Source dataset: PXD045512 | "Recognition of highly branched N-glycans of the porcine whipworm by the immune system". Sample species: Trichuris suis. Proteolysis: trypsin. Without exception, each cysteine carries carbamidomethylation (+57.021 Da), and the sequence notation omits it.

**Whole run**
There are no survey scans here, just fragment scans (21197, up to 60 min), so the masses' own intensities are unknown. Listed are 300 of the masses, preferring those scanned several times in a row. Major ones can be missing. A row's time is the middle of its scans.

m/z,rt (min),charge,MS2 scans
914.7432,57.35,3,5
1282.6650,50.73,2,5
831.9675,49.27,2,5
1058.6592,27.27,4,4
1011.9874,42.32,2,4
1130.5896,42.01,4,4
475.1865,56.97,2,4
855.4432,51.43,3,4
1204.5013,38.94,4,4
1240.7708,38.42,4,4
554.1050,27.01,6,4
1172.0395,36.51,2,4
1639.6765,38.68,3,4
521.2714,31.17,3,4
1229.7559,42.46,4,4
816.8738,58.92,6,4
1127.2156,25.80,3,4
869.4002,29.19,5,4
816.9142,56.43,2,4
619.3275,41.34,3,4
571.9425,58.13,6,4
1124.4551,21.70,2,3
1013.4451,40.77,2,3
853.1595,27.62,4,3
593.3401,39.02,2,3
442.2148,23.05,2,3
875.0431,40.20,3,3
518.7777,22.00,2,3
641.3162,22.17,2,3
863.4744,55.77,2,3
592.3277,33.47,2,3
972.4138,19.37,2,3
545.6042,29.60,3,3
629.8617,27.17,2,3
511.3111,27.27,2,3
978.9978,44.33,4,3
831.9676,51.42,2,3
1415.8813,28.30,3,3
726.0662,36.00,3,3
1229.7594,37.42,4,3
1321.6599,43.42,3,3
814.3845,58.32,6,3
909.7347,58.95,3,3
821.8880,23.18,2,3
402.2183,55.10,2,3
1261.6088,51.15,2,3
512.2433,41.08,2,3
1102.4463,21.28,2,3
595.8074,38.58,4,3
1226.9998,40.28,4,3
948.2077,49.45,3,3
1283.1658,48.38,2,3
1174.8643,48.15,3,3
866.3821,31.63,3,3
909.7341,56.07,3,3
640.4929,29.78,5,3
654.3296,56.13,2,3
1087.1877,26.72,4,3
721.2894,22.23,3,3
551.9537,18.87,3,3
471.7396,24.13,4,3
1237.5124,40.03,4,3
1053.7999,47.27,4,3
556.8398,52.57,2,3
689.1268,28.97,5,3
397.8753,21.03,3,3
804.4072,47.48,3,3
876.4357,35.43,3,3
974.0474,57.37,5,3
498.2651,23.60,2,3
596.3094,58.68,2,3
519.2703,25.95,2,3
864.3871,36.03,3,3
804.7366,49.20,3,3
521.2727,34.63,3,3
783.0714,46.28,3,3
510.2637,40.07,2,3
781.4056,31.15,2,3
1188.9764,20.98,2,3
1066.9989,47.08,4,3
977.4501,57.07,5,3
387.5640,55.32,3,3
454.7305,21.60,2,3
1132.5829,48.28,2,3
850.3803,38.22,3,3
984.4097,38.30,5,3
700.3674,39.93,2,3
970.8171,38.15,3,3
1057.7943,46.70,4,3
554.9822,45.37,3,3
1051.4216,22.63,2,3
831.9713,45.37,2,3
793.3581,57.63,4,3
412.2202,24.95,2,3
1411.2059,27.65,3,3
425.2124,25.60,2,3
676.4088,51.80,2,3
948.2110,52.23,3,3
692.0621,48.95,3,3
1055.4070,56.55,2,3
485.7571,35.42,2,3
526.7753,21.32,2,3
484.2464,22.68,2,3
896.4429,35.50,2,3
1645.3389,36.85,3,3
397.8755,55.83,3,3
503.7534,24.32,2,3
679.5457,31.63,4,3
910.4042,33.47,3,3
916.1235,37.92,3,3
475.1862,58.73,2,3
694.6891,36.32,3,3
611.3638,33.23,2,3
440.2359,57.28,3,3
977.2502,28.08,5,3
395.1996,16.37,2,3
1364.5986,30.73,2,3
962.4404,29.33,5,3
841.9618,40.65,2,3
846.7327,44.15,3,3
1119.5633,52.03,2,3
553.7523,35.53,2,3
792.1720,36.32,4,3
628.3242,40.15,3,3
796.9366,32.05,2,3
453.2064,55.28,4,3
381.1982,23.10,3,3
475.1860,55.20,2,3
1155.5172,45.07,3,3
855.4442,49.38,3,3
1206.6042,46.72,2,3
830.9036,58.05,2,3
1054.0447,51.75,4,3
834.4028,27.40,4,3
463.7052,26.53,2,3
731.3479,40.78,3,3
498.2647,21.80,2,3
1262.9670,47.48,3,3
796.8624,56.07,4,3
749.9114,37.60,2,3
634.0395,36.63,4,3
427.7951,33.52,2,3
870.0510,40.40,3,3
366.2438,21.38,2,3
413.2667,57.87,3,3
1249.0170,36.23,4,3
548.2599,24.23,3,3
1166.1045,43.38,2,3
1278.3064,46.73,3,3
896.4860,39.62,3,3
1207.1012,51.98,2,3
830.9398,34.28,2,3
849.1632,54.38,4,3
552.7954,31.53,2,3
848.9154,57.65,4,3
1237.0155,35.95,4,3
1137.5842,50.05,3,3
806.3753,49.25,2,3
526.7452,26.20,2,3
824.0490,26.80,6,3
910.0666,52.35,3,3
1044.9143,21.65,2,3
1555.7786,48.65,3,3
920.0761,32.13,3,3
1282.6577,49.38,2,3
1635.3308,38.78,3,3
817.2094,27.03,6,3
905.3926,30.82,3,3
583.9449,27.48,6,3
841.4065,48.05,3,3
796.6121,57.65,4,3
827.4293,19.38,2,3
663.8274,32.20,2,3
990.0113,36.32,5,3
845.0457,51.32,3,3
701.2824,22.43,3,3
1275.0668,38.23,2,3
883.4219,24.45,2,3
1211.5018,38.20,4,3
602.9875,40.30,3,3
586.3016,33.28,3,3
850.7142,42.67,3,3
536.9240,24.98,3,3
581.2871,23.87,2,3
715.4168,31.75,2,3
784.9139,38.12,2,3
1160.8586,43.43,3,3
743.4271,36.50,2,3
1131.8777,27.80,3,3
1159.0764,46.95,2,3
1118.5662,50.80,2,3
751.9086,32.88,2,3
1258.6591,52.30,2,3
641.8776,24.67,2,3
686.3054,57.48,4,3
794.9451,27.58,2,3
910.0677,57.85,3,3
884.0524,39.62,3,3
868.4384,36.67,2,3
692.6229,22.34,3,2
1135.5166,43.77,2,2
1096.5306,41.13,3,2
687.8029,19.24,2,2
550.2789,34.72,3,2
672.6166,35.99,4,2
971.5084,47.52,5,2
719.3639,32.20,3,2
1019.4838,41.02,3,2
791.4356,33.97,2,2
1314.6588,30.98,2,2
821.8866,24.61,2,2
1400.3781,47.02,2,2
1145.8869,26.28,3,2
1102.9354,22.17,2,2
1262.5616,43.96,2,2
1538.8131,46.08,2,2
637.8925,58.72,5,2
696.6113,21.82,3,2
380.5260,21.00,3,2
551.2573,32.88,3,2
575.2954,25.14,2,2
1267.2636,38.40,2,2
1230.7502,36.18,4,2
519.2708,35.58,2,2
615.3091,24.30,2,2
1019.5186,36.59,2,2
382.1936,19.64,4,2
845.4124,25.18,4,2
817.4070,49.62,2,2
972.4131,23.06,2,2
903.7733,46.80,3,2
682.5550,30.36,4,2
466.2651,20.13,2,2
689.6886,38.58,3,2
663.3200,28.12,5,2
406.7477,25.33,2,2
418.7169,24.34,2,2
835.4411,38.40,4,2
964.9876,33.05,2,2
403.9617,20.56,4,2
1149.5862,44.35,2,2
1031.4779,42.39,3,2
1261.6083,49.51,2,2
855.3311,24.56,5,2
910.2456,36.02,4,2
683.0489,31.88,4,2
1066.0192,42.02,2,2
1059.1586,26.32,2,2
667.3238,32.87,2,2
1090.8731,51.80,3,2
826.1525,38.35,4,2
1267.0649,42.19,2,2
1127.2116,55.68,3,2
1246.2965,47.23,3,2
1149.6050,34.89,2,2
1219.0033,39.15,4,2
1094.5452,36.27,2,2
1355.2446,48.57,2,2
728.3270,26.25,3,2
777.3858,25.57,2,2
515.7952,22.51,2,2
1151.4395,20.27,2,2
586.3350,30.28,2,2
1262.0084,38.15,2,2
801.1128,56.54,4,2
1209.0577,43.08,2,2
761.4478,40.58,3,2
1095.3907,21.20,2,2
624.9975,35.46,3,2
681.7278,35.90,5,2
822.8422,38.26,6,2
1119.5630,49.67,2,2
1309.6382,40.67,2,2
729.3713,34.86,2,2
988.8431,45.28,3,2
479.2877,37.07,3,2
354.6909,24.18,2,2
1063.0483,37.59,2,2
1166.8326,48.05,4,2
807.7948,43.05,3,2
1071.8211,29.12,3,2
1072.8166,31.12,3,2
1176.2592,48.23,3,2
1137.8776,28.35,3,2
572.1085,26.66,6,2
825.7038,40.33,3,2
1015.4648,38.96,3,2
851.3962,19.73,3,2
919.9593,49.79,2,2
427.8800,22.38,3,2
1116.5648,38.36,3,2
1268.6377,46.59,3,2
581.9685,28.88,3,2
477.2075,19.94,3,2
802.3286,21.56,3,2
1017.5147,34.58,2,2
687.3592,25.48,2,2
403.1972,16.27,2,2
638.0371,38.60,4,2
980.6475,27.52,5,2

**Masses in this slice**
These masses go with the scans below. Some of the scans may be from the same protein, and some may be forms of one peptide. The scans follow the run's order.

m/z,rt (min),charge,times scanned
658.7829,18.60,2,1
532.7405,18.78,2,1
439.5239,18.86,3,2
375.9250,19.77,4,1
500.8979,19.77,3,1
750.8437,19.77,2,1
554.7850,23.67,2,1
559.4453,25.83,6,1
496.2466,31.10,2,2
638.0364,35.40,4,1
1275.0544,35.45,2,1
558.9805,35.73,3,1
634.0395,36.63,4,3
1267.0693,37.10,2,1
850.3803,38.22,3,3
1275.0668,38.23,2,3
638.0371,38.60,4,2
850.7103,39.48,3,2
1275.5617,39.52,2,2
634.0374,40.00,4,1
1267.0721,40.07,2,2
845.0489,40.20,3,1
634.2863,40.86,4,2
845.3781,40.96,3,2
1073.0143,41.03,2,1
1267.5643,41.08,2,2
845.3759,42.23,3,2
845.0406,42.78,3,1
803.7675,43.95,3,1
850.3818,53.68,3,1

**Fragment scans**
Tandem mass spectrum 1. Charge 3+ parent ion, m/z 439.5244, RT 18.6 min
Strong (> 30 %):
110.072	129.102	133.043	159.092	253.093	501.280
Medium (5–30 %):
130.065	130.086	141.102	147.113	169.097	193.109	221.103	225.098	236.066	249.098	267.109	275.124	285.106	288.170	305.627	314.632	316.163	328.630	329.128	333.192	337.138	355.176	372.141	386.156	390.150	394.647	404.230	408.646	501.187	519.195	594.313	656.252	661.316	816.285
Top candidate: DHHEHCPAWK
Match confidence: 99%
Also possible: -
Source protein: Uncharacterized protein (M514_10152, A0A085N0C9)
Assignments: imm H at 110.072, y1-H2O at 129.102, y1-NH3 at 130.086, imm C(cam) at 133.043, int PA-CO at 141.102, y1 at 147.113, imm W at 159.092, int PA at 169.097, a2 at 225.098, int HE-H2O at 249.098, b2 at 253.093, int HE at 267.109, int HH at 275.124, y2-NH3 at 316.163, b5^2 at 328.630, int CPA at 329.128, y2 at 333.192, int PAW at 355.176, b3-H2O at 372.141, b3 at 390.150, y3 at 404.230, b6^2 at 408.646, b4-H2O at 501.187, y4 at 501.280, b4 at 519.195, b5 at 656.252, y5 at 661.316, b6 at 816.285

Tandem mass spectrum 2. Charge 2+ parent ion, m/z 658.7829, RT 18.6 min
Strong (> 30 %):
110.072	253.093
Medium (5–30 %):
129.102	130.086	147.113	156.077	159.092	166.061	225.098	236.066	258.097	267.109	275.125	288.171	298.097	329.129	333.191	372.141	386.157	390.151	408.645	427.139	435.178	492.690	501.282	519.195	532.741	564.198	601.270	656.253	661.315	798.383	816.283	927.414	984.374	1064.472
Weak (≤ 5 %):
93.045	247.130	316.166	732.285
The same neutral mass as scan 1, in a different charge state and at about the same time. The peaks in common include scan 1's b4, b5, b6, b6^2, y1, y2, y4 and y5.
Top candidate: DHHEHCPAWK
Match confidence: 99%
Also possible: -
Source protein: Uncharacterized protein (M514_10152, A0A085N0C9)
Assignments: imm H at 110.072, y1-H2O at 129.102, y1-NH3 at 130.086, y1 at 147.113, imm W at 159.092, a2 at 225.098, int HH-CO at 247.130, b2 at 253.093, int HE at 267.109, int HH at 275.125, int HC at 298.097, y2-NH3 at 316.166, int CPA at 329.129, y2 at 333.191, b3-H2O at 372.141, b3 at 390.151, b6^2 at 408.645, int EHC at 427.139, b8^2 at 492.690, y4 at 501.282, b4 at 519.195, y8^2 at 532.741, int HEHC at 564.198, y9^2 at 601.270, b5 at 656.253, y5 at 661.315, b6 at 816.283, y7 at 927.414, b8 at 984.374, y8 at 1064.472

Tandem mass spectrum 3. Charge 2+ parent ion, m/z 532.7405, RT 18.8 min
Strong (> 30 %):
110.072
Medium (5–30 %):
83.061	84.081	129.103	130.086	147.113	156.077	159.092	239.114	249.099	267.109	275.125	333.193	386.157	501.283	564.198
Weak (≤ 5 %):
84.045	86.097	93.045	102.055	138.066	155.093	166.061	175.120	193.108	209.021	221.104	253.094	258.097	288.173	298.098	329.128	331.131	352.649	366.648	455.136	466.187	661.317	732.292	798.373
Relative to scan 2, the neutral mass is about 252.08 Da lighter. Shared peaks include scan 2's y1, y2, y4 and y5. Shifted by that mass, divided by the ion's charge: scan 2's b4 to 267.109 (b2 here), b6 to 564.198 (b4 here), b8 to 732.292 (b6 here), b8^2 to 366.648 (b6^2 here).
Top candidate: HEHCPAWK
Match confidence: 99%
Also possible: -
Source protein: Uncharacterized protein (M514_10152, A0A085N0C9)
Assignments: imm E-H2O at 84.045, imm K-NH3 at 84.081, imm E at 102.055, imm H at 110.072, y1-H2O at 129.103, y1-NH3 at 130.086, y1 at 147.113, imm W at 159.092, a2 at 239.114, b2-H2O at 249.099, b2 at 267.109, int HC at 298.098, int CPA at 329.128, b5^2 at 331.131, y2 at 333.193, b6^2 at 366.648, b3-H2O at 386.157, int HCPA at 466.187, y4 at 501.283, b4 at 564.198, y5 at 661.317, b6 at 732.292, y6 at 798.373

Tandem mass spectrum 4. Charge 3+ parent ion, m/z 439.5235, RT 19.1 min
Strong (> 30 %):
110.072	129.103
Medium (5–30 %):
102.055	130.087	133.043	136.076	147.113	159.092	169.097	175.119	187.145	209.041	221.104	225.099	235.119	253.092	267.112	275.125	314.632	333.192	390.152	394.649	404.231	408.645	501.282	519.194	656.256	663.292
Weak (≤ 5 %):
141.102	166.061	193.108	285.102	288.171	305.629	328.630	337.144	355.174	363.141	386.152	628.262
Same neutral mass as scan 2, at another charge. Recurring here: scan 2's b2, b3, b4, b5, b6^2, y1, y2 and y4.
Top candidate: DHHEHCPAWK
Match confidence: 99%
Also possible: -
Source protein: Uncharacterized protein (M514_10152, A0A085N0C9)
Assignments: imm E at 102.055, imm H at 110.072, y1-H2O at 129.103, y1-NH3 at 130.087, imm C(cam) at 133.043, int PA-CO at 141.102, y1 at 147.113, imm W at 159.092, int PA at 169.097, a2 at 225.099, b2 at 253.092, int HH at 275.125, b5^2 at 328.630, y2 at 333.192, int PAW at 355.174, b3 at 390.152, y3 at 404.231, b6^2 at 408.645, y4 at 501.282, b4 at 519.194, a5 at 628.262, b5 at 656.256

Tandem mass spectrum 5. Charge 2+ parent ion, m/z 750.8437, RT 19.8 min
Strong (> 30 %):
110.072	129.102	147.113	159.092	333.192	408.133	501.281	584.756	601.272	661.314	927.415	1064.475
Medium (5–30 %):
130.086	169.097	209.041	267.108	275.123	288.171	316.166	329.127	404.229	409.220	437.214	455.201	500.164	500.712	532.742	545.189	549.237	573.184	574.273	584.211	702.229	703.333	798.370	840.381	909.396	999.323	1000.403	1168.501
Compared with scan 1, this peptide measures about 184.12 Da heavier. Shared peaks include scan 1's y1, y2, y3, y4 and y5. Moved by the same mass, divided by the ion's charge: scan 1's b2 to 437.214 (b4 here), b3 to 574.273 (b5 here), b5 to 840.381 (b7 here), b6 to 1000.403 (b8 here), b6^2 to 500.712 (b8^2 here).
Top candidate: LADHHEHCPAWK
Match confidence: 99%
Also possible: -
Source protein: Uncharacterized protein (M514_10152, A0A085N0C9)
Assignments: imm H at 110.072, y1-H2O at 129.102, y1-NH3 at 130.086, y1 at 147.113, imm W at 159.092, int PA at 169.097, int HE at 267.108, int HH at 275.123, y2-NH3 at 316.166, int CPA at 329.127, y2 at 333.192, y3 at 404.229, a4 at 409.220, b4 at 437.214, y7-H2O^2 at 455.201, b8^2 at 500.712, y4 at 501.281, y8^2 at 532.742, b9^2 at 549.237, b5 at 574.273, b10^2 at 584.756, y9^2 at 601.272, y5 at 661.314, y6 at 798.370, b7 at 840.381, y7-H2O at 909.396, y7 at 927.415, b8 at 1000.403, y8 at 1064.475, b10 at 1168.501

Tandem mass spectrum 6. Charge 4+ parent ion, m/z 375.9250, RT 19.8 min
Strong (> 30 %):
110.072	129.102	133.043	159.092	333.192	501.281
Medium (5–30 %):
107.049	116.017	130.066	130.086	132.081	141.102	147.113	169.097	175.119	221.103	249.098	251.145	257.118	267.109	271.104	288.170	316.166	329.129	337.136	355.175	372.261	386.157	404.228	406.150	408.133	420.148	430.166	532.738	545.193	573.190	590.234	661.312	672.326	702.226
Same neutral mass as scan 5, at another charge and at about the same time. The peaks in common include scan 5's y1, y2, y3, y4, y5 and y8^2.
Top candidate: LADHHEHCPAWK
Match confidence: 99%
Also possible: -
Source protein: Uncharacterized protein (M514_10152, A0A085N0C9)
Assignments: imm H at 110.072, y1-H2O at 129.102, y1-NH3 at 130.086, imm C(cam) at 133.043, int PA-CO at 141.102, y1 at 147.113, imm W at 159.092, int PA at 169.097, int HE-H2O at 249.098, y4^2 at 251.145, int HE at 267.109, y2-NH3 at 316.166, int CPA at 329.129, y2 at 333.192, int PAW at 355.175, y3 at 404.228, y4 at 501.281, y8^2 at 532.738, y5 at 661.312

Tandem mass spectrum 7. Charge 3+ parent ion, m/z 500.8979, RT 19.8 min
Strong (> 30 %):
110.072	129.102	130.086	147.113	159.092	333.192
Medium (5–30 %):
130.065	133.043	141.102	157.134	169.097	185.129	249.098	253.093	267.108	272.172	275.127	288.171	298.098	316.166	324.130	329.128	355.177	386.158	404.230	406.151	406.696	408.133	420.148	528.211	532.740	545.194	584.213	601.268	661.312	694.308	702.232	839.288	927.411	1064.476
The same neutral mass as scan 6, in a different charge state and at about the same time. Shared peaks include that scan's y1, y2, y3, y5 and y8^2.
Top candidate: LADHHEHCPAWK
Match confidence: 99%
Also possible: -
Source protein: Uncharacterized protein (M514_10152, A0A085N0C9)
Assignments: imm H at 110.072, y1-H2O at 129.102, y1-NH3 at 130.086, imm C(cam) at 133.043, int PA-CO at 141.102, y1 at 147.113, a2 at 157.134, imm W at 159.092, int PA at 169.097, b2 at 185.129, int HE-H2O at 249.098, int DH at 253.093, int HE at 267.108, int HH at 275.127, int HC at 298.098, y2-NH3 at 316.166, int ADH at 324.130, int CPA at 329.128, y2 at 333.192, int PAW at 355.177, y3 at 404.230, y8^2 at 532.740, y9^2 at 601.268, y5 at 661.312, y11^2 at 694.308, y7 at 927.411, y8 at 1064.476

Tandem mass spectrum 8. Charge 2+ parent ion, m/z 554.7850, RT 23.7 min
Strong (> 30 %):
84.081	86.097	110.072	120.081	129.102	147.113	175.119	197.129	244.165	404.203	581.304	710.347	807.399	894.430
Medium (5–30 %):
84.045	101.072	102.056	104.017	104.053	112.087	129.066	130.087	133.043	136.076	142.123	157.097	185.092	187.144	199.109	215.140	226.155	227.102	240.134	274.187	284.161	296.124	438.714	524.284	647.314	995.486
Top candidate: LTSPEGSYVR
Match confidence: 99%
Also possible: -
Source protein: DB module (M513_07374, A0A085M382)
Assignments: imm E-H2O at 84.045, imm L/I at 86.097, imm E at 102.056, imm R-NH3 at 112.087, imm Y at 136.076, int SP-CO at 157.097, y1 at 175.119, int SP at 185.092, a2 at 187.144, b2-H2O at 197.129, int PE-CO at 199.109, b2 at 215.140, int PE at 227.102, y2 at 274.187, b3-H2O at 284.161, y7^2 at 404.203, y8-H2O^2 at 438.714, y4 at 524.284, y5 at 581.304, y6 at 710.347, y7 at 807.399, y8 at 894.430, y9 at 995.486

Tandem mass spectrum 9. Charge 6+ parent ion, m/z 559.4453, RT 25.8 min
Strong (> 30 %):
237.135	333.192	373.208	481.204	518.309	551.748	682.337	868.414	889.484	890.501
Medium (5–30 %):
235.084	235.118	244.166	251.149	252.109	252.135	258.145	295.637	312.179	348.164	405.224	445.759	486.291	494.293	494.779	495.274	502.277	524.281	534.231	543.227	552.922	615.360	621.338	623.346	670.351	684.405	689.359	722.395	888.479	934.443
Top candidate: not identified

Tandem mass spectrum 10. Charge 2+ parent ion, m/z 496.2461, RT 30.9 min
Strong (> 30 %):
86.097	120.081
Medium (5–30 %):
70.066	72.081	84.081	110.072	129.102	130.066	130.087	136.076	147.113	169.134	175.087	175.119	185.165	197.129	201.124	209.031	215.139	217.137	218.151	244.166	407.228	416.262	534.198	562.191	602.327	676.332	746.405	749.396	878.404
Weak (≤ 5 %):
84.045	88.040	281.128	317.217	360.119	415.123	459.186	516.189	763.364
Top candidate: DLEDQLMK
Match confidence: 45%
Also possible: TIEETEAAK (confidence 10%)
Source protein: Uncharacterized protein (M513_01942, A0A085MIL1), if the peptide is right
Assignments for the first candidate: imm E-H2O at 84.045, imm K-NH3 at 84.081, imm L/I at 86.097, a1 at 88.040, y1-H2O at 129.102, y1-NH3 at 130.087, y1 at 147.113, a2 at 201.124, y6 at 763.364

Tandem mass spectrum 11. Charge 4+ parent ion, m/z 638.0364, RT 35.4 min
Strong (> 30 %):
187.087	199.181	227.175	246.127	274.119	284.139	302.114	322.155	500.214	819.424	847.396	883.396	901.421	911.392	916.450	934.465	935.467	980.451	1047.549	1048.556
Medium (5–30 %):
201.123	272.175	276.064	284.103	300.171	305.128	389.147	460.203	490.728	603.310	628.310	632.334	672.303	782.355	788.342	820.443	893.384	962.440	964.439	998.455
Top candidate: DWKPWTDCLWYPTQNM(+15.99)YTK
Match confidence: 60%
Also possible: -
Source protein: Uncharacterized protein (M514_10152, A0A085N0C9), if the peptide is right
Assignments: a2 at 274.119, b2-H2O at 284.103, b2 at 302.114, int DCL at 389.147, int CLW at 460.203, y8-H2O^2 at 490.728, int PWTD at 500.214, y5 at 672.303, y6-H2O at 782.355, y7-H2O at 883.396, y7 at 901.421, b7-H2O at 911.392, y8-CH4SO at 934.465, y8-CH4SO M+1 at 935.467, y8-H2O at 980.451, y8 at 998.455

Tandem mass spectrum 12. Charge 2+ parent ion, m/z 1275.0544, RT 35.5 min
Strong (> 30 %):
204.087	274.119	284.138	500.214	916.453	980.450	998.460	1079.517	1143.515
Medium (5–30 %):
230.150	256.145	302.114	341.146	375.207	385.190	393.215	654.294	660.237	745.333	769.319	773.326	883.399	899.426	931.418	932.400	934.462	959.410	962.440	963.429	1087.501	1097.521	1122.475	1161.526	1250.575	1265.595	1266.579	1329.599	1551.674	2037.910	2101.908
Top candidate: DWKPWTDCLWYPTQNM(+15.99)YTK
Match confidence: 60%
Also possible: -
Source protein: Uncharacterized protein (M514_10152, A0A085N0C9), if the peptide is right
Assignments: y2-H2O at 230.150, a2 at 274.119, b2 at 302.114, int PWT at 385.190, y3-H2O at 393.215, int PWTD at 500.214, y5-H2O at 654.294, int PWTDCL at 773.326, y7-H2O at 883.399, y8-CH4SO at 934.462, y8-H2O at 980.450, y8 at 998.460, y9-CH4SO at 1097.521, y9-H2O at 1143.515, y9 at 1161.526, p-NH3^2 at 1266.579, y10-H2O at 1329.599, b11 at 1551.674, y16-H2O at 2101.908

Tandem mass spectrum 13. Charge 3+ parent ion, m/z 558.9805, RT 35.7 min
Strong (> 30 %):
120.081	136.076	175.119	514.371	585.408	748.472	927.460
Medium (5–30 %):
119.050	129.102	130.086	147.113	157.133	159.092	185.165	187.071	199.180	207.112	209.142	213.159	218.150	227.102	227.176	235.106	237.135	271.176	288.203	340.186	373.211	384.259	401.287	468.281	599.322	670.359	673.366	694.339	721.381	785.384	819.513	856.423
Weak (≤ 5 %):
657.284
Top candidate: KPEIMADAAYAILIR
Match confidence: 99%
Also possible: -
Source protein: Hydroxysteroid dehydrogenase-like protein 2 (M513_05413, A0A085NSH4)
Assignments: imm Y at 136.076, y1 at 175.119, int AD at 187.071, int IL-CO at 199.180, int AY-CO at 207.112, int PE at 227.102, int IL at 227.176, int AY at 235.106, y2-NH3 at 271.176, y2 at 288.203, int PEI at 340.186, y3-NH3 at 384.259, y3 at 401.287, b4 at 468.281, y4 at 514.371, y5 at 585.408, b5 at 599.322, b6 at 670.359, y6 at 748.472, b7 at 785.384, y7 at 819.513, b8 at 856.423, b9 at 927.460

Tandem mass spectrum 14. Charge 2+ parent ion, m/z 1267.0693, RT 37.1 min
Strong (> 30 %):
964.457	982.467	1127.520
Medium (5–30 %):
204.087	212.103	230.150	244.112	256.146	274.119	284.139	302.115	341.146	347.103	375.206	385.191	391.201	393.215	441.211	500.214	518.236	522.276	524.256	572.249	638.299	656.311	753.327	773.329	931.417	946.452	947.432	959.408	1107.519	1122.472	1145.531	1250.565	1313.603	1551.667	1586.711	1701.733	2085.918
Top candidate: DWKPWTDCLWYPTQNMYTK
Match confidence: 60%
Also possible: -
Source protein: Uncharacterized protein (M514_10152, A0A085N0C9), if the peptide is right
Assignments: y2-H2O at 230.150, int PW-CO at 256.146, a2 at 274.119, int PW at 284.139, b2 at 302.115, y3-H2O at 393.215, int PTQN at 441.211, int PWTD at 500.214, y4-H2O at 524.256, int PTQNM at 572.249, y5-H2O at 638.299, y5 at 656.311, int PWTDCL at 773.329, y8-H2O at 964.457, y8 at 982.467, y17-H2O^2 at 1107.519, y9-H2O at 1127.520, y9 at 1145.531, y10-H2O at 1313.603, b11 at 1551.667, y12-H2O at 1586.711, y13-H2O at 1701.733, y16-H2O at 2085.918

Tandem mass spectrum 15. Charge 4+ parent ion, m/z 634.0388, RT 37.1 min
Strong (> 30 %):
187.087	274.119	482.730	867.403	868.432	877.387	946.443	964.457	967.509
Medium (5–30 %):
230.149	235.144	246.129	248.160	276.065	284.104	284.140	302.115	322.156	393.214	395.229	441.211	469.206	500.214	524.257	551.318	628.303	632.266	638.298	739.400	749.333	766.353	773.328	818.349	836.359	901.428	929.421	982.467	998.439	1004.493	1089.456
Top candidate: DWKPWTDCLWYPTQNMYTK
Match confidence: 90%
Also possible: -
Source protein: Uncharacterized protein (M514_10152, A0A085N0C9)
Assignments: y2-H2O at 230.149, y2 at 248.160, a2 at 274.119, int DC at 276.065, b2-H2O at 284.104, int PW at 284.140, b2 at 302.115, y3-H2O at 393.214, int PTQN at 441.211, y8-H2O^2 at 482.730, int PWTD at 500.214, y4-H2O at 524.257, y5-H2O at 638.298, y6-H2O at 766.353, int PWTDCL at 773.328, y7-H2O at 867.403, a7 at 901.428, b7 at 929.421, y8-H2O at 964.457, y8 at 982.467, b8 at 1089.456
Likely interfering peptide: WSAAGAEYVVESTGVFTK, 3+, precursor 634.65. Ions: y3 at 395.229, y5 at 551.318, y7 at 739.400, b8 at 836.359, y9 at 967.509

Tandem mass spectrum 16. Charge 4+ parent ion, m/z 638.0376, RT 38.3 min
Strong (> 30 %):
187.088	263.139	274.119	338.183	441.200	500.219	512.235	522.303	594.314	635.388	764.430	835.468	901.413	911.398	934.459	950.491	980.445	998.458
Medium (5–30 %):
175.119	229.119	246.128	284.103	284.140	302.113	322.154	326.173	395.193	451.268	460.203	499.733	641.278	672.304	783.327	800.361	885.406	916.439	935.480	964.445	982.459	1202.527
Top candidate: DWKPWTDCLWYPTQNM(+15.99)YTK
Match confidence: 90%
Also possible: -
Source protein: Uncharacterized protein (M514_10152, A0A085N0C9)
Assignments: a2 at 274.119, b2-H2O at 284.103, b2 at 302.113, int CLW at 460.203, y8^2 at 499.733, y5 at 672.304, y6-NH3 at 783.327, y6 at 800.361, y7 at 901.413, b7-H2O at 911.398, y8-CH4SO at 934.459, y8-H2O at 980.445, y8 at 998.458, b9 at 1202.527

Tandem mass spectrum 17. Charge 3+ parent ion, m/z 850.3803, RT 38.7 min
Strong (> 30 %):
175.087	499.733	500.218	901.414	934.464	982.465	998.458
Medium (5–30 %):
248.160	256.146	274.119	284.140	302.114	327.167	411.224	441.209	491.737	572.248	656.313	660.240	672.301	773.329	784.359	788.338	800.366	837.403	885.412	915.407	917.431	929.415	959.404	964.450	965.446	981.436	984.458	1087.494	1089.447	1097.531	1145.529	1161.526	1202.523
Same neutral mass as scan 16, in a different charge state and at about the same time. The peaks in common include scan 16's b2, b9, y5, y6, y7, y8 and y8^2.
Top candidate: DWKPWTDCLWYPTQNM(+15.99)YTK
Match confidence: 85%
Also possible: DWKPWTDCLW(+15.99)YPTQNMYTK (confidence 10%)
Source protein: Uncharacterized protein (M514_10152, A0A085N0C9)
Assignments for the first candidate: y2 at 248.160, a2 at 274.119, b2 at 302.114, int PTQ at 327.167, y3 at 411.224, int PTQN at 441.209, y8^2 at 499.733, int PWTD at 500.218, int PWTDC at 660.240, y5 at 672.301, int PWTDCL at 773.329, y6 at 800.366, y7 at 901.414, b7 at 929.415, y8-CH4SO at 934.464, y8-NH3 at 981.436, y8 at 998.458, b8 at 1089.447, y9-CH4SO at 1097.531, y9 at 1161.526, b9 at 1202.523

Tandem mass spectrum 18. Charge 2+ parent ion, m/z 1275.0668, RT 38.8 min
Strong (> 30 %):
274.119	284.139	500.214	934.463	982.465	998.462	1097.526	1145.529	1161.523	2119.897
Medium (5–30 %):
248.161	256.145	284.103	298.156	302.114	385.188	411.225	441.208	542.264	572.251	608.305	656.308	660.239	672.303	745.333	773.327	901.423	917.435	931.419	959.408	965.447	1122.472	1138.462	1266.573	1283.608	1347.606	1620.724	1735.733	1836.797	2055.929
Same neutral mass as scan 17, in a different charge state and at about the same time. Recurring here: scan 17's b2, y2, y3, y5, y8 and y9.
Top candidate: DWKPWTDCLWYPTQNM(+15.99)YTK
Match confidence: 80%
Also possible: DWKPWTDCLW(+15.99)YPTQNMYTK (confidence 20%)
Source protein: Uncharacterized protein (M514_10152, A0A085N0C9)
Assignments for the first candidate: y2 at 248.161, int PW-CO at 256.145, a2 at 274.119, b2-H2O at 284.103, int PW at 284.139, b2 at 302.114, int PWT at 385.188, y3 at 411.225, int PTQN at 441.208, int PWTD at 500.214, y5-CH4SO at 608.305, y5 at 672.303, int PWTDCL at 773.327, y8-CH4SO at 934.463, y8 at 998.462, y9-CH4SO at 1097.526, y9 at 1161.523, y10-CH4SO at 1283.608, y10 at 1347.606, y12 at 1620.724, y13 at 1735.733, y14 at 1836.797, y16-CH4SO at 2055.929

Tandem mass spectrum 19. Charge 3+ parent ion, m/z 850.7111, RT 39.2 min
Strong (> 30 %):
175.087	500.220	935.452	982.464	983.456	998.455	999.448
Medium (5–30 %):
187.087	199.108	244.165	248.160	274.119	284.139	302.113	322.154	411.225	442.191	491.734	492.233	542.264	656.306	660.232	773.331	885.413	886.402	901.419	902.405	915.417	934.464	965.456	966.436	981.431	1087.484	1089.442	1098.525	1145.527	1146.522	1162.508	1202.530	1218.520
Relative to scan 16, the neutral mass is about 0.99 Da heavier. Shared peaks include scan 16's b2 and b9. Shifted by that mass: that scan's y8 to 999.448.
Top candidate: DWKPWTDCLWYP(+15.99)TQ(+0.98)NMYTK
Match confidence: 95%
Also possible: -
Source protein: Uncharacterized protein (M514_10152, A0A085N0C9)
Assignments: y2 at 248.160, a2 at 274.119, b2 at 302.113, y3 at 411.225, y4 at 542.264, y5 at 656.306, int PWTDCL at 773.331, y7 at 886.402, y8-H2O at 981.431, y8 at 999.448, b8 at 1089.442, y9 at 1162.508, b9 at 1202.530

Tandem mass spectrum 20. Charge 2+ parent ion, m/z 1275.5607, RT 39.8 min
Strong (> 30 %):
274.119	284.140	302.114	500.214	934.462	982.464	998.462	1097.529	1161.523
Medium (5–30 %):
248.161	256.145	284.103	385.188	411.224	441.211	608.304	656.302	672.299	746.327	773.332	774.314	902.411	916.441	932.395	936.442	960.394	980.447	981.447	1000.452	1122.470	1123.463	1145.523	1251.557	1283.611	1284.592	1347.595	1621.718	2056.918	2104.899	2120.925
Top candidate: unassigned

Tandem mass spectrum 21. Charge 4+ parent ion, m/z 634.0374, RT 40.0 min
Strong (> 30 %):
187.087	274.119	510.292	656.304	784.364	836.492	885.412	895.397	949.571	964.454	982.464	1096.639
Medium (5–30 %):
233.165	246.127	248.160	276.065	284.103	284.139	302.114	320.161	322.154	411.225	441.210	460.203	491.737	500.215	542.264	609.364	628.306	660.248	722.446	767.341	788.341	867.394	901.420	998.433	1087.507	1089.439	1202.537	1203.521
The same precursor as scan 15, but 3 min later. The peaks in common include that scan's b2, b8, y2 and y8.
Top candidate: DWKPWTDCLWYPTQNMYTK
Match confidence: 99%
Also possible: -
Source protein: Uncharacterized protein (M514_10152, A0A085N0C9)
Assignments: y2 at 248.160, a2 at 274.119, int DC at 276.065, b2-H2O at 284.103, int PW at 284.139, b2 at 302.114, y3 at 411.225, int PTQN at 441.210, int CLW at 460.203, y8^2 at 491.737, int PWTD at 500.215, y4 at 542.264, y5 at 656.304, int PWTDC at 660.248, y6-NH3 at 767.341, y6 at 784.364, y7-H2O at 867.394, y7 at 885.412, y8-H2O at 964.454, y8 at 982.464, b8 at 1089.439, b9 at 1202.537
Likely interfering peptide: TAFLNLVSYLK, 2+, precursor 634.87. Ions: b3 at 320.161, y4 at 510.292, y5 at 609.364, y6 at 722.446, y7 at 836.492, y8 at 949.571, y9 at 1096.639

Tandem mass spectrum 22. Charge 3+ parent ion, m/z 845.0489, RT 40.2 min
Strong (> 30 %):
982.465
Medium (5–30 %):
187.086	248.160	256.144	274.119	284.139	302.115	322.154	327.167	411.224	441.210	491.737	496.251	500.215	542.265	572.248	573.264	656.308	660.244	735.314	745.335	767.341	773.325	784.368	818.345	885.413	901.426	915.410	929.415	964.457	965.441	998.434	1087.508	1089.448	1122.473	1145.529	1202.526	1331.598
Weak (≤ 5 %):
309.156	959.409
The same neutral mass as scan 15, in a different charge state, but 3 min later. Shared peaks include scan 15's b2, b7, b8, y2 and y8.
Top candidate: DWKPWTDCLWYPTQNMYTK
Match confidence: 99%
Also possible: -
Source protein: Uncharacterized protein (M514_10152, A0A085N0C9)
Assignments: y2 at 248.160, int PW-CO at 256.144, a2 at 274.119, int PW at 284.139, b2 at 302.115, int PTQ-H2O at 309.156, int PTQ at 327.167, y3 at 411.224, int PTQN at 441.210, y8^2 at 491.737, int PWTD at 500.215, y4 at 542.265, int PTQNM at 572.248, y9^2 at 573.264, y5 at 656.308, int PWTDC at 660.244, int PTQNMY at 735.314, y6-NH3 at 767.341, int PWTDCL at 773.325, y6 at 784.368, y7 at 885.413, a7 at 901.426, b7 at 929.415, y8-H2O at 964.457, y8-NH3 at 965.441, y8 at 982.465, b8 at 1089.448, y9 at 1145.529, b9 at 1202.526, y10 at 1331.598

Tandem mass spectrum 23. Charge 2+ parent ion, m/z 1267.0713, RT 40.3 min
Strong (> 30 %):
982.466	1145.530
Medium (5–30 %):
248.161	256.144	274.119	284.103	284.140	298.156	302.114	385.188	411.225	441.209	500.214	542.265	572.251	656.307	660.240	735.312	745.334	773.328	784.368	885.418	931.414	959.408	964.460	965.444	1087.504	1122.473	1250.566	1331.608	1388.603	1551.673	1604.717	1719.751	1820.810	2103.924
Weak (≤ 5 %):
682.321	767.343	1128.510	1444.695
Same neutral mass as scan 15, at another charge, but 3 min later. The peaks in common include that scan's b2, y2 and y8.
Top candidate: DWKPWTDCLWYPTQNMYTK
Match confidence: 99%
Also possible: -
Source protein: Uncharacterized protein (M514_10152, A0A085N0C9)
Assignments: y2 at 248.161, int PW-CO at 256.144, a2 at 274.119, b2-H2O at 284.103, int PW at 284.140, b2 at 302.114, int PWT at 385.188, y3 at 411.225, int PTQN at 441.209, int PWTD at 500.214, y4 at 542.265, int PTQNM at 572.251, y5 at 656.307, int PWTDC at 660.240, int PTQNMY at 735.312, y6-NH3 at 767.343, int PWTDCL at 773.328, y6 at 784.368, y7 at 885.418, y8-H2O at 964.460, y8-NH3 at 965.444, y8 at 982.466, y9-NH3 at 1128.510, y9 at 1145.530, y10 at 1331.608, b10 at 1388.603, y11 at 1444.695, b11 at 1551.673, y12 at 1604.717, y13 at 1719.751, y14 at 1820.810, y16 at 2103.924

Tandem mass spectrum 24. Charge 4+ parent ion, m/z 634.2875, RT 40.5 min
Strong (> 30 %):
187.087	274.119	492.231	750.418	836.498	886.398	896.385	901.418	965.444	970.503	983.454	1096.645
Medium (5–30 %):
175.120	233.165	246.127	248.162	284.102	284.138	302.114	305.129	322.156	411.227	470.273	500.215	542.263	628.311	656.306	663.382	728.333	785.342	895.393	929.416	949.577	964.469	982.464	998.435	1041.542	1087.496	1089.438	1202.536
Relative to scan 23, the neutral mass is about 0.99 Da heavier. The peaks in common include scan 23's b2, y2, y3, y4 and y5. Moved by the same mass: scan 23's y7 to 886.398, y8 to 983.454.
Top candidate: DWKPWTDCLWYPTQ(+0.98)NMYTK
Match confidence: 95%
Also possible: -
Source protein: Uncharacterized protein (M514_10152, A0A085N0C9)
Assignments: y2 at 248.162, a2 at 274.119, b2-H2O at 284.102, int PW at 284.138, b2 at 302.114, y3 at 411.227, y8^2 at 492.231, int PWTD at 500.215, y4 at 542.263, y5 at 656.306, y6 at 785.342, y7 at 886.398, a7 at 901.418, b7 at 929.416, y8-H2O at 965.444, y8 at 983.454, b8 at 1089.438, b9 at 1202.536

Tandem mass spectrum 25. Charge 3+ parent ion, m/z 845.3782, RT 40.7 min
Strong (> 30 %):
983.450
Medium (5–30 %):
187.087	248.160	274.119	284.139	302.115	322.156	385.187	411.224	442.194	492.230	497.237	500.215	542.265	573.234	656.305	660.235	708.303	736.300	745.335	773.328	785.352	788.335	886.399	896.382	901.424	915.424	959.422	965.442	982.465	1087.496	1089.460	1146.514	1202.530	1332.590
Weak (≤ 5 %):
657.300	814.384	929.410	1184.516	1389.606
Same neutral mass as scan 24, in a different charge state and at about the same time. The peaks in common include that scan's y2, y3, y4, y5, y6, y7, y8 and y8^2.
Top candidate: DWKPWTDCLWYPTQ(+0.98)NMYTK
Match confidence: 75%
Also possible: DWKPWTDCLWYPTQN(+0.98)MYTK (confidence 25%)
Source protein: Uncharacterized protein (M514_10152, A0A085N0C9)
Assignments for the first candidate: y2 at 248.160, a2 at 274.119, int PW at 284.139, b2 at 302.115, int PWT at 385.187, y3 at 411.224, int PTQ(+0.98)N at 442.194, y8^2 at 492.230, int PWTD at 500.215, y4 at 542.265, int PTQ(+0.98)NM at 573.234, y5 at 656.305, int PTQ(+0.98)NMY at 736.300, int PWTDCL at 773.328, y6 at 785.352, b6 at 814.384, y7 at 886.399, a7 at 901.424, b7 at 929.410, y8-H2O at 965.442, y8 at 983.450, y9 at 1146.514, b9-H2O at 1184.516, b9 at 1202.530, y10 at 1332.590

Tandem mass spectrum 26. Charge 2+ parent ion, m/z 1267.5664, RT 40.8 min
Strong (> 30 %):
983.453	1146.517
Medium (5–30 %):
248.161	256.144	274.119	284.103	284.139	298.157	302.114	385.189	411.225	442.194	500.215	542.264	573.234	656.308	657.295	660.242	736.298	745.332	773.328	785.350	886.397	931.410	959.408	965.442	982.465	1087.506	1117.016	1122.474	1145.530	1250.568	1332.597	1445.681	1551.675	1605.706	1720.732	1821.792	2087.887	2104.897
Same neutral mass as scan 24, in a different charge state and at about the same time. A modification may sit on another residue here, which would move the fragments between the two sites. Shared peaks include that scan's b2, y2, y3, y4, y6, y7 and y8.
Top candidate: DWKPWTDCLWYPTQN(+0.98)MYTK
Match confidence: 50%
Also possible: DWKPWTDCLWYPTQ(+0.98)NMYTK (confidence 50%)
Source protein: Uncharacterized protein (M514_10152, A0A085N0C9)
Assignments for the first candidate: y2 at 248.161, int PW-CO at 256.144, a2 at 274.119, b2-H2O at 284.103, int PW at 284.139, b2 at 302.114, int PWT at 385.189, y3 at 411.225, int PTQN(+0.98) at 442.194, int PWTD at 500.215, y4 at 542.264, int PTQN(+0.98)M at 573.234, y5 at 657.295, int PWTDC at 660.242, int PTQN(+0.98)MY at 736.298, int PWTDCL at 773.328, y6 at 785.350, y7 at 886.397, y8-H2O at 965.442, y8 at 983.453, y17^2 at 1117.016, y9 at 1146.517, y10 at 1332.597, y11 at 1445.681, b11 at 1551.675, y12 at 1605.706, y13 at 1720.732, y14 at 1821.792, y16-NH3 at 2087.887

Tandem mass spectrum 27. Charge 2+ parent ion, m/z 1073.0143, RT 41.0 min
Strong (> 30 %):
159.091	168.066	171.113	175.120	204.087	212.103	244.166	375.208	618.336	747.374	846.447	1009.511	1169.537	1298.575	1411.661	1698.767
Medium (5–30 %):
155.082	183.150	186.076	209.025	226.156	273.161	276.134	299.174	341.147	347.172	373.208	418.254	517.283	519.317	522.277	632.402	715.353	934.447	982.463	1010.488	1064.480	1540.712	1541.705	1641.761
Top candidate: AVAGFGTELECYVETCLPK picked at isotope +1
Match confidence: 99%
Also possible: -
Source protein: DB module (M513_07374, A0A085M382)
Assignments: b2 at 171.113, y2-H2O at 226.156, y2 at 244.166, int AGF at 276.134, b4 at 299.174, int VAGF at 375.208, y4 at 517.283, y5 at 618.336, b8-H2O at 715.353, y6 at 747.374, b9 at 846.447, y8 at 1009.511, y9 at 1169.537, b12 at 1298.575, y11 at 1411.661, y12 at 1540.712, y12 M+1 at 1541.705, y13 at 1641.761, y14 at 1698.767

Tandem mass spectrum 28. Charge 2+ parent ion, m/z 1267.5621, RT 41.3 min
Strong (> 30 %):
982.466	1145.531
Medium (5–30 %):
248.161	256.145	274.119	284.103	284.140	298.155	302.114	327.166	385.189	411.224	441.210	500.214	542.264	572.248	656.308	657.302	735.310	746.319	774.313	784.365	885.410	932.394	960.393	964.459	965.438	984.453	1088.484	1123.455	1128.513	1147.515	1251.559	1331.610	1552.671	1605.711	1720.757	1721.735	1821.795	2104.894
Top candidate: no confident match

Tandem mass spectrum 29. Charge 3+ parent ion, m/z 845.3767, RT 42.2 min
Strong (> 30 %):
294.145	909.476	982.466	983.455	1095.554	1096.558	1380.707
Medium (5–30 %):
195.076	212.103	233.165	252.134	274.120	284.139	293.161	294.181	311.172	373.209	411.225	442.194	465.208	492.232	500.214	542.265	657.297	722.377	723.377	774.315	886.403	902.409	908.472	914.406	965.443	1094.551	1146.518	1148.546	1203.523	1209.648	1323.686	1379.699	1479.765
The same neutral mass as scan 24, at another charge, but 2 min later. A modification may sit on another residue here, which would move the fragments between the two sites. Shared peaks include scan 24's y3, y4, y7, y8 and y8^2.
Top candidate: DWKPWTDCLWYPTQN(+0.98)MYTK
Match confidence: 85%
Also possible: DWKPWTDCLWYPTQ(+0.98)NMYTK (confidence 5%)
Source protein: Uncharacterized protein (M514_10152, A0A085N0C9)
Assignments for the first candidate: a2 at 274.120, y3 at 411.225, int PTQN(+0.98) at 442.194, b7^2 at 465.208, y8^2 at 492.232, int PWTD at 500.214, y4 at 542.265, y5 at 657.297, y7 at 886.403, y8-H2O at 965.443, y8 at 983.455, y9 at 1146.518

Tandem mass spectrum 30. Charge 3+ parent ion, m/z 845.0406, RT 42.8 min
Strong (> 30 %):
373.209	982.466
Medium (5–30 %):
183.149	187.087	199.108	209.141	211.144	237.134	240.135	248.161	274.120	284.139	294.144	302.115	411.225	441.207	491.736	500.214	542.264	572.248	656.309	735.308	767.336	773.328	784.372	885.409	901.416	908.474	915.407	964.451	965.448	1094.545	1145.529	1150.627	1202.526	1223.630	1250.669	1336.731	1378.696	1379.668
The same neutral mass as scan 21, at another charge, but 3 min later. The peaks in common include that scan's y2, y3, y4, y5, y6, y7, y8 and y8^2.
Top candidate: DWKPWTDCLWYPTQNMYTK
Match confidence: 90%
Also possible: -
Source protein: Uncharacterized protein (M514_10152, A0A085N0C9)
Assignments: int PT at 199.108, y2 at 248.161, a2 at 274.120, int PW at 284.139, b2 at 302.115, y3 at 411.225, int PTQN at 441.207, y8^2 at 491.736, int PWTD at 500.214, y4 at 542.264, int PTQNM at 572.248, y5 at 656.309, int PTQNMY at 735.308, y6-NH3 at 767.336, int PWTDCL at 773.328, y6 at 784.372, y7 at 885.409, y8-H2O at 964.451, y8-NH3 at 965.448, y8 at 982.466, y9 at 1145.529, b9 at 1202.526

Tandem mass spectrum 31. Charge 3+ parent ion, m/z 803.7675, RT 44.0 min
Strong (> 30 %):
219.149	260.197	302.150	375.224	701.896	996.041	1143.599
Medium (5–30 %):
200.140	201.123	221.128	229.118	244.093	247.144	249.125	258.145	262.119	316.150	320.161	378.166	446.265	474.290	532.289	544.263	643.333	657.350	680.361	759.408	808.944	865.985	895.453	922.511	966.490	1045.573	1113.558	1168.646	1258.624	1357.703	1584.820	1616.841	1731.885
Top candidate: ATFVFNIVDIRPNVWYVDLK
Match confidence: 90%
Also possible: -
Source protein: Hydroxysteroid dehydrogenase-like protein 2 (M513_05413, A0A085NSH4)
Assignments: int DI-CO at 201.123, int FV-CO at 219.149, int TF-CO at 221.128, int DI at 229.118, int FV at 247.144, int TF at 249.125, y2 at 260.197, int FN at 262.119, b3-H2O at 302.150, b3 at 320.161, y3 at 375.224, int YVD at 378.166, y4 at 474.290, y11^2 at 701.896, y12^2 at 759.408, y13^2 at 808.944, y7 at 922.511, y16^2 at 996.041, y17^2 at 1045.573

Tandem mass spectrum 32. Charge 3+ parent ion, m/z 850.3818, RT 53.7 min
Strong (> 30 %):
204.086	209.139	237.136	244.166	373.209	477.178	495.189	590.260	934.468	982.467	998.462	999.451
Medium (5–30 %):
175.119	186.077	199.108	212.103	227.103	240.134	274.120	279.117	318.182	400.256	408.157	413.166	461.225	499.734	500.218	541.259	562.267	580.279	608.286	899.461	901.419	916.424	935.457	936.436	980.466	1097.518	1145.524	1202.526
Same neutral mass as scan 16, at another charge, but 15 min later. The peaks in common include scan 16's b9, y7, y8 and y8^2.
Top candidate: DWKPWTDCLWYPTQNM(+15.99)YTK
Match confidence: 60%
Also possible: -
Source protein: Uncharacterized protein (M514_10152, A0A085N0C9), if the peptide is right
Assignments: a2 at 274.120, y8^2 at 499.734, y7 at 901.419, y8-CH4SO at 934.468, y8-H2O at 980.466, y8 at 998.462, b9 at 1202.526

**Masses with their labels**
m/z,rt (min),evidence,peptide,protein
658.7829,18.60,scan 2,DHHEHCPAWK,Uncharacterized protein (A0A085N0C9)
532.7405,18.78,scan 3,HEHCPAWK,Uncharacterized protein (A0A085N0C9)
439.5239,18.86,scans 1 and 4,DHHEHCPAWK,Uncharacterized protein (A0A085N0C9)
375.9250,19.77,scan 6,LADHHEHCPAWK,Uncharacterized protein (A0A085N0C9)
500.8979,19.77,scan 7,LADHHEHCPAWK,Uncharacterized protein (A0A085N0C9)
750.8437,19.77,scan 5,LADHHEHCPAWK,Uncharacterized protein (A0A085N0C9)
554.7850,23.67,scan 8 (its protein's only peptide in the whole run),LTSPEGSYVR,DB module (A0A085M382) (rests on one peptide)
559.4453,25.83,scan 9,unassigned,-
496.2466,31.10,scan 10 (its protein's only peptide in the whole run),DLEDQLMK (only a guess),"Uncharacterized protein (A0A085MIL1), if the peptide is right (rests on one peptide)"
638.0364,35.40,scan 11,DWKPWTDCLWYPTQNM(+15.99)YTK (uncertain),"Uncharacterized protein (A0A085N0C9), if the peptide is right"
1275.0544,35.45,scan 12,DWKPWTDCLWYPTQNM(+15.99)YTK (uncertain),"Uncharacterized protein (A0A085N0C9), if the peptide is right"
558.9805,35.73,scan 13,KPEIMADAAYAILIR,Hydroxysteroid dehydrogenase-like protein 2 (A0A085NSH4)
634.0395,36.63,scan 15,DWKPWTDCLWYPTQNMYTK,Uncharacterized protein (A0A085N0C9)
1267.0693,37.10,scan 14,DWKPWTDCLWYPTQNMYTK (uncertain),"Uncharacterized protein (A0A085N0C9), if the peptide is right"
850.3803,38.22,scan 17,DWKPWTDCLWYPTQNM(+15.99)YTK (site uncertain),Uncharacterized protein (A0A085N0C9)
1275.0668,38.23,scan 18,DWKPWTDCLWYPTQNM(+15.99)YTK (site uncertain),Uncharacterized protein (A0A085N0C9)
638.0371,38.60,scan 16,DWKPWTDCLWYPTQNM(+15.99)YTK,Uncharacterized protein (A0A085N0C9)
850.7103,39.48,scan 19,DWKPWTDCLWYP(+15.99)TQ(+0.98)NMYTK,Uncharacterized protein (A0A085N0C9)
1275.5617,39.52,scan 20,unassigned,-
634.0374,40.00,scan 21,DWKPWTDCLWYPTQNMYTK,Uncharacterized protein (A0A085N0C9)
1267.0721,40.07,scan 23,DWKPWTDCLWYPTQNMYTK,Uncharacterized protein (A0A085N0C9)
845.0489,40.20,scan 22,DWKPWTDCLWYPTQNMYTK,Uncharacterized protein (A0A085N0C9)
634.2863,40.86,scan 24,DWKPWTDCLWYPTQ(+0.98)NMYTK,Uncharacterized protein (A0A085N0C9)
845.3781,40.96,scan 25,DWKPWTDCLWYPTQ(+0.98)NMYTK (site uncertain),Uncharacterized protein (A0A085N0C9)
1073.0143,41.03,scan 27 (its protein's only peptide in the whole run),AVAGFGTELECYVETCLPK picked at isotope +1,DB module (A0A085M382) (rests on one peptide)
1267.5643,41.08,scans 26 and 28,DWKPWTDCLWYPTQN(+0.98)MYTK (site uncertain),Uncharacterized protein (A0A085N0C9)
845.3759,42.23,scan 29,DWKPWTDCLWYPTQN(+0.98)MYTK (site uncertain),Uncharacterized protein (A0A085N0C9)
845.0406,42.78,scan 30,DWKPWTDCLWYPTQNMYTK,Uncharacterized protein (A0A085N0C9)
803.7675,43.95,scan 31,ATFVFNIVDIRPNVWYVDLK,Hydroxysteroid dehydrogenase-like protein 2 (A0A085NSH4)
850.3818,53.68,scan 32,DWKPWTDCLWYPTQNM(+15.99)YTK (uncertain),"Uncharacterized protein (A0A085N0C9), if the peptide is right"

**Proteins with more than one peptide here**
- Scans 1, 2, 3, 4, 5, 6, 7, 15, 16, 17, 18, 19, 21, 22, 23, 24, 25, 26, 29 and 30: 4 peptides of Uncharacterized protein (M514_10152, A0A085N0C9). These scans cover residues 20-50 of its 408 residues. Scans 11, 12, 14 and 32 may belong here too.
- Scans 8 and 27: 2 peptides of DB module (M513_07374, A0A085M382). These scans cover residues 41-69 of its 1535 residues.
- Scans 13 and 31: 2 peptides of Hydroxysteroid dehydrogenase-like protein 2 (M513_05413, A0A085NSH4). These scans cover residues 196-210 and 299-318 of its 386 residues.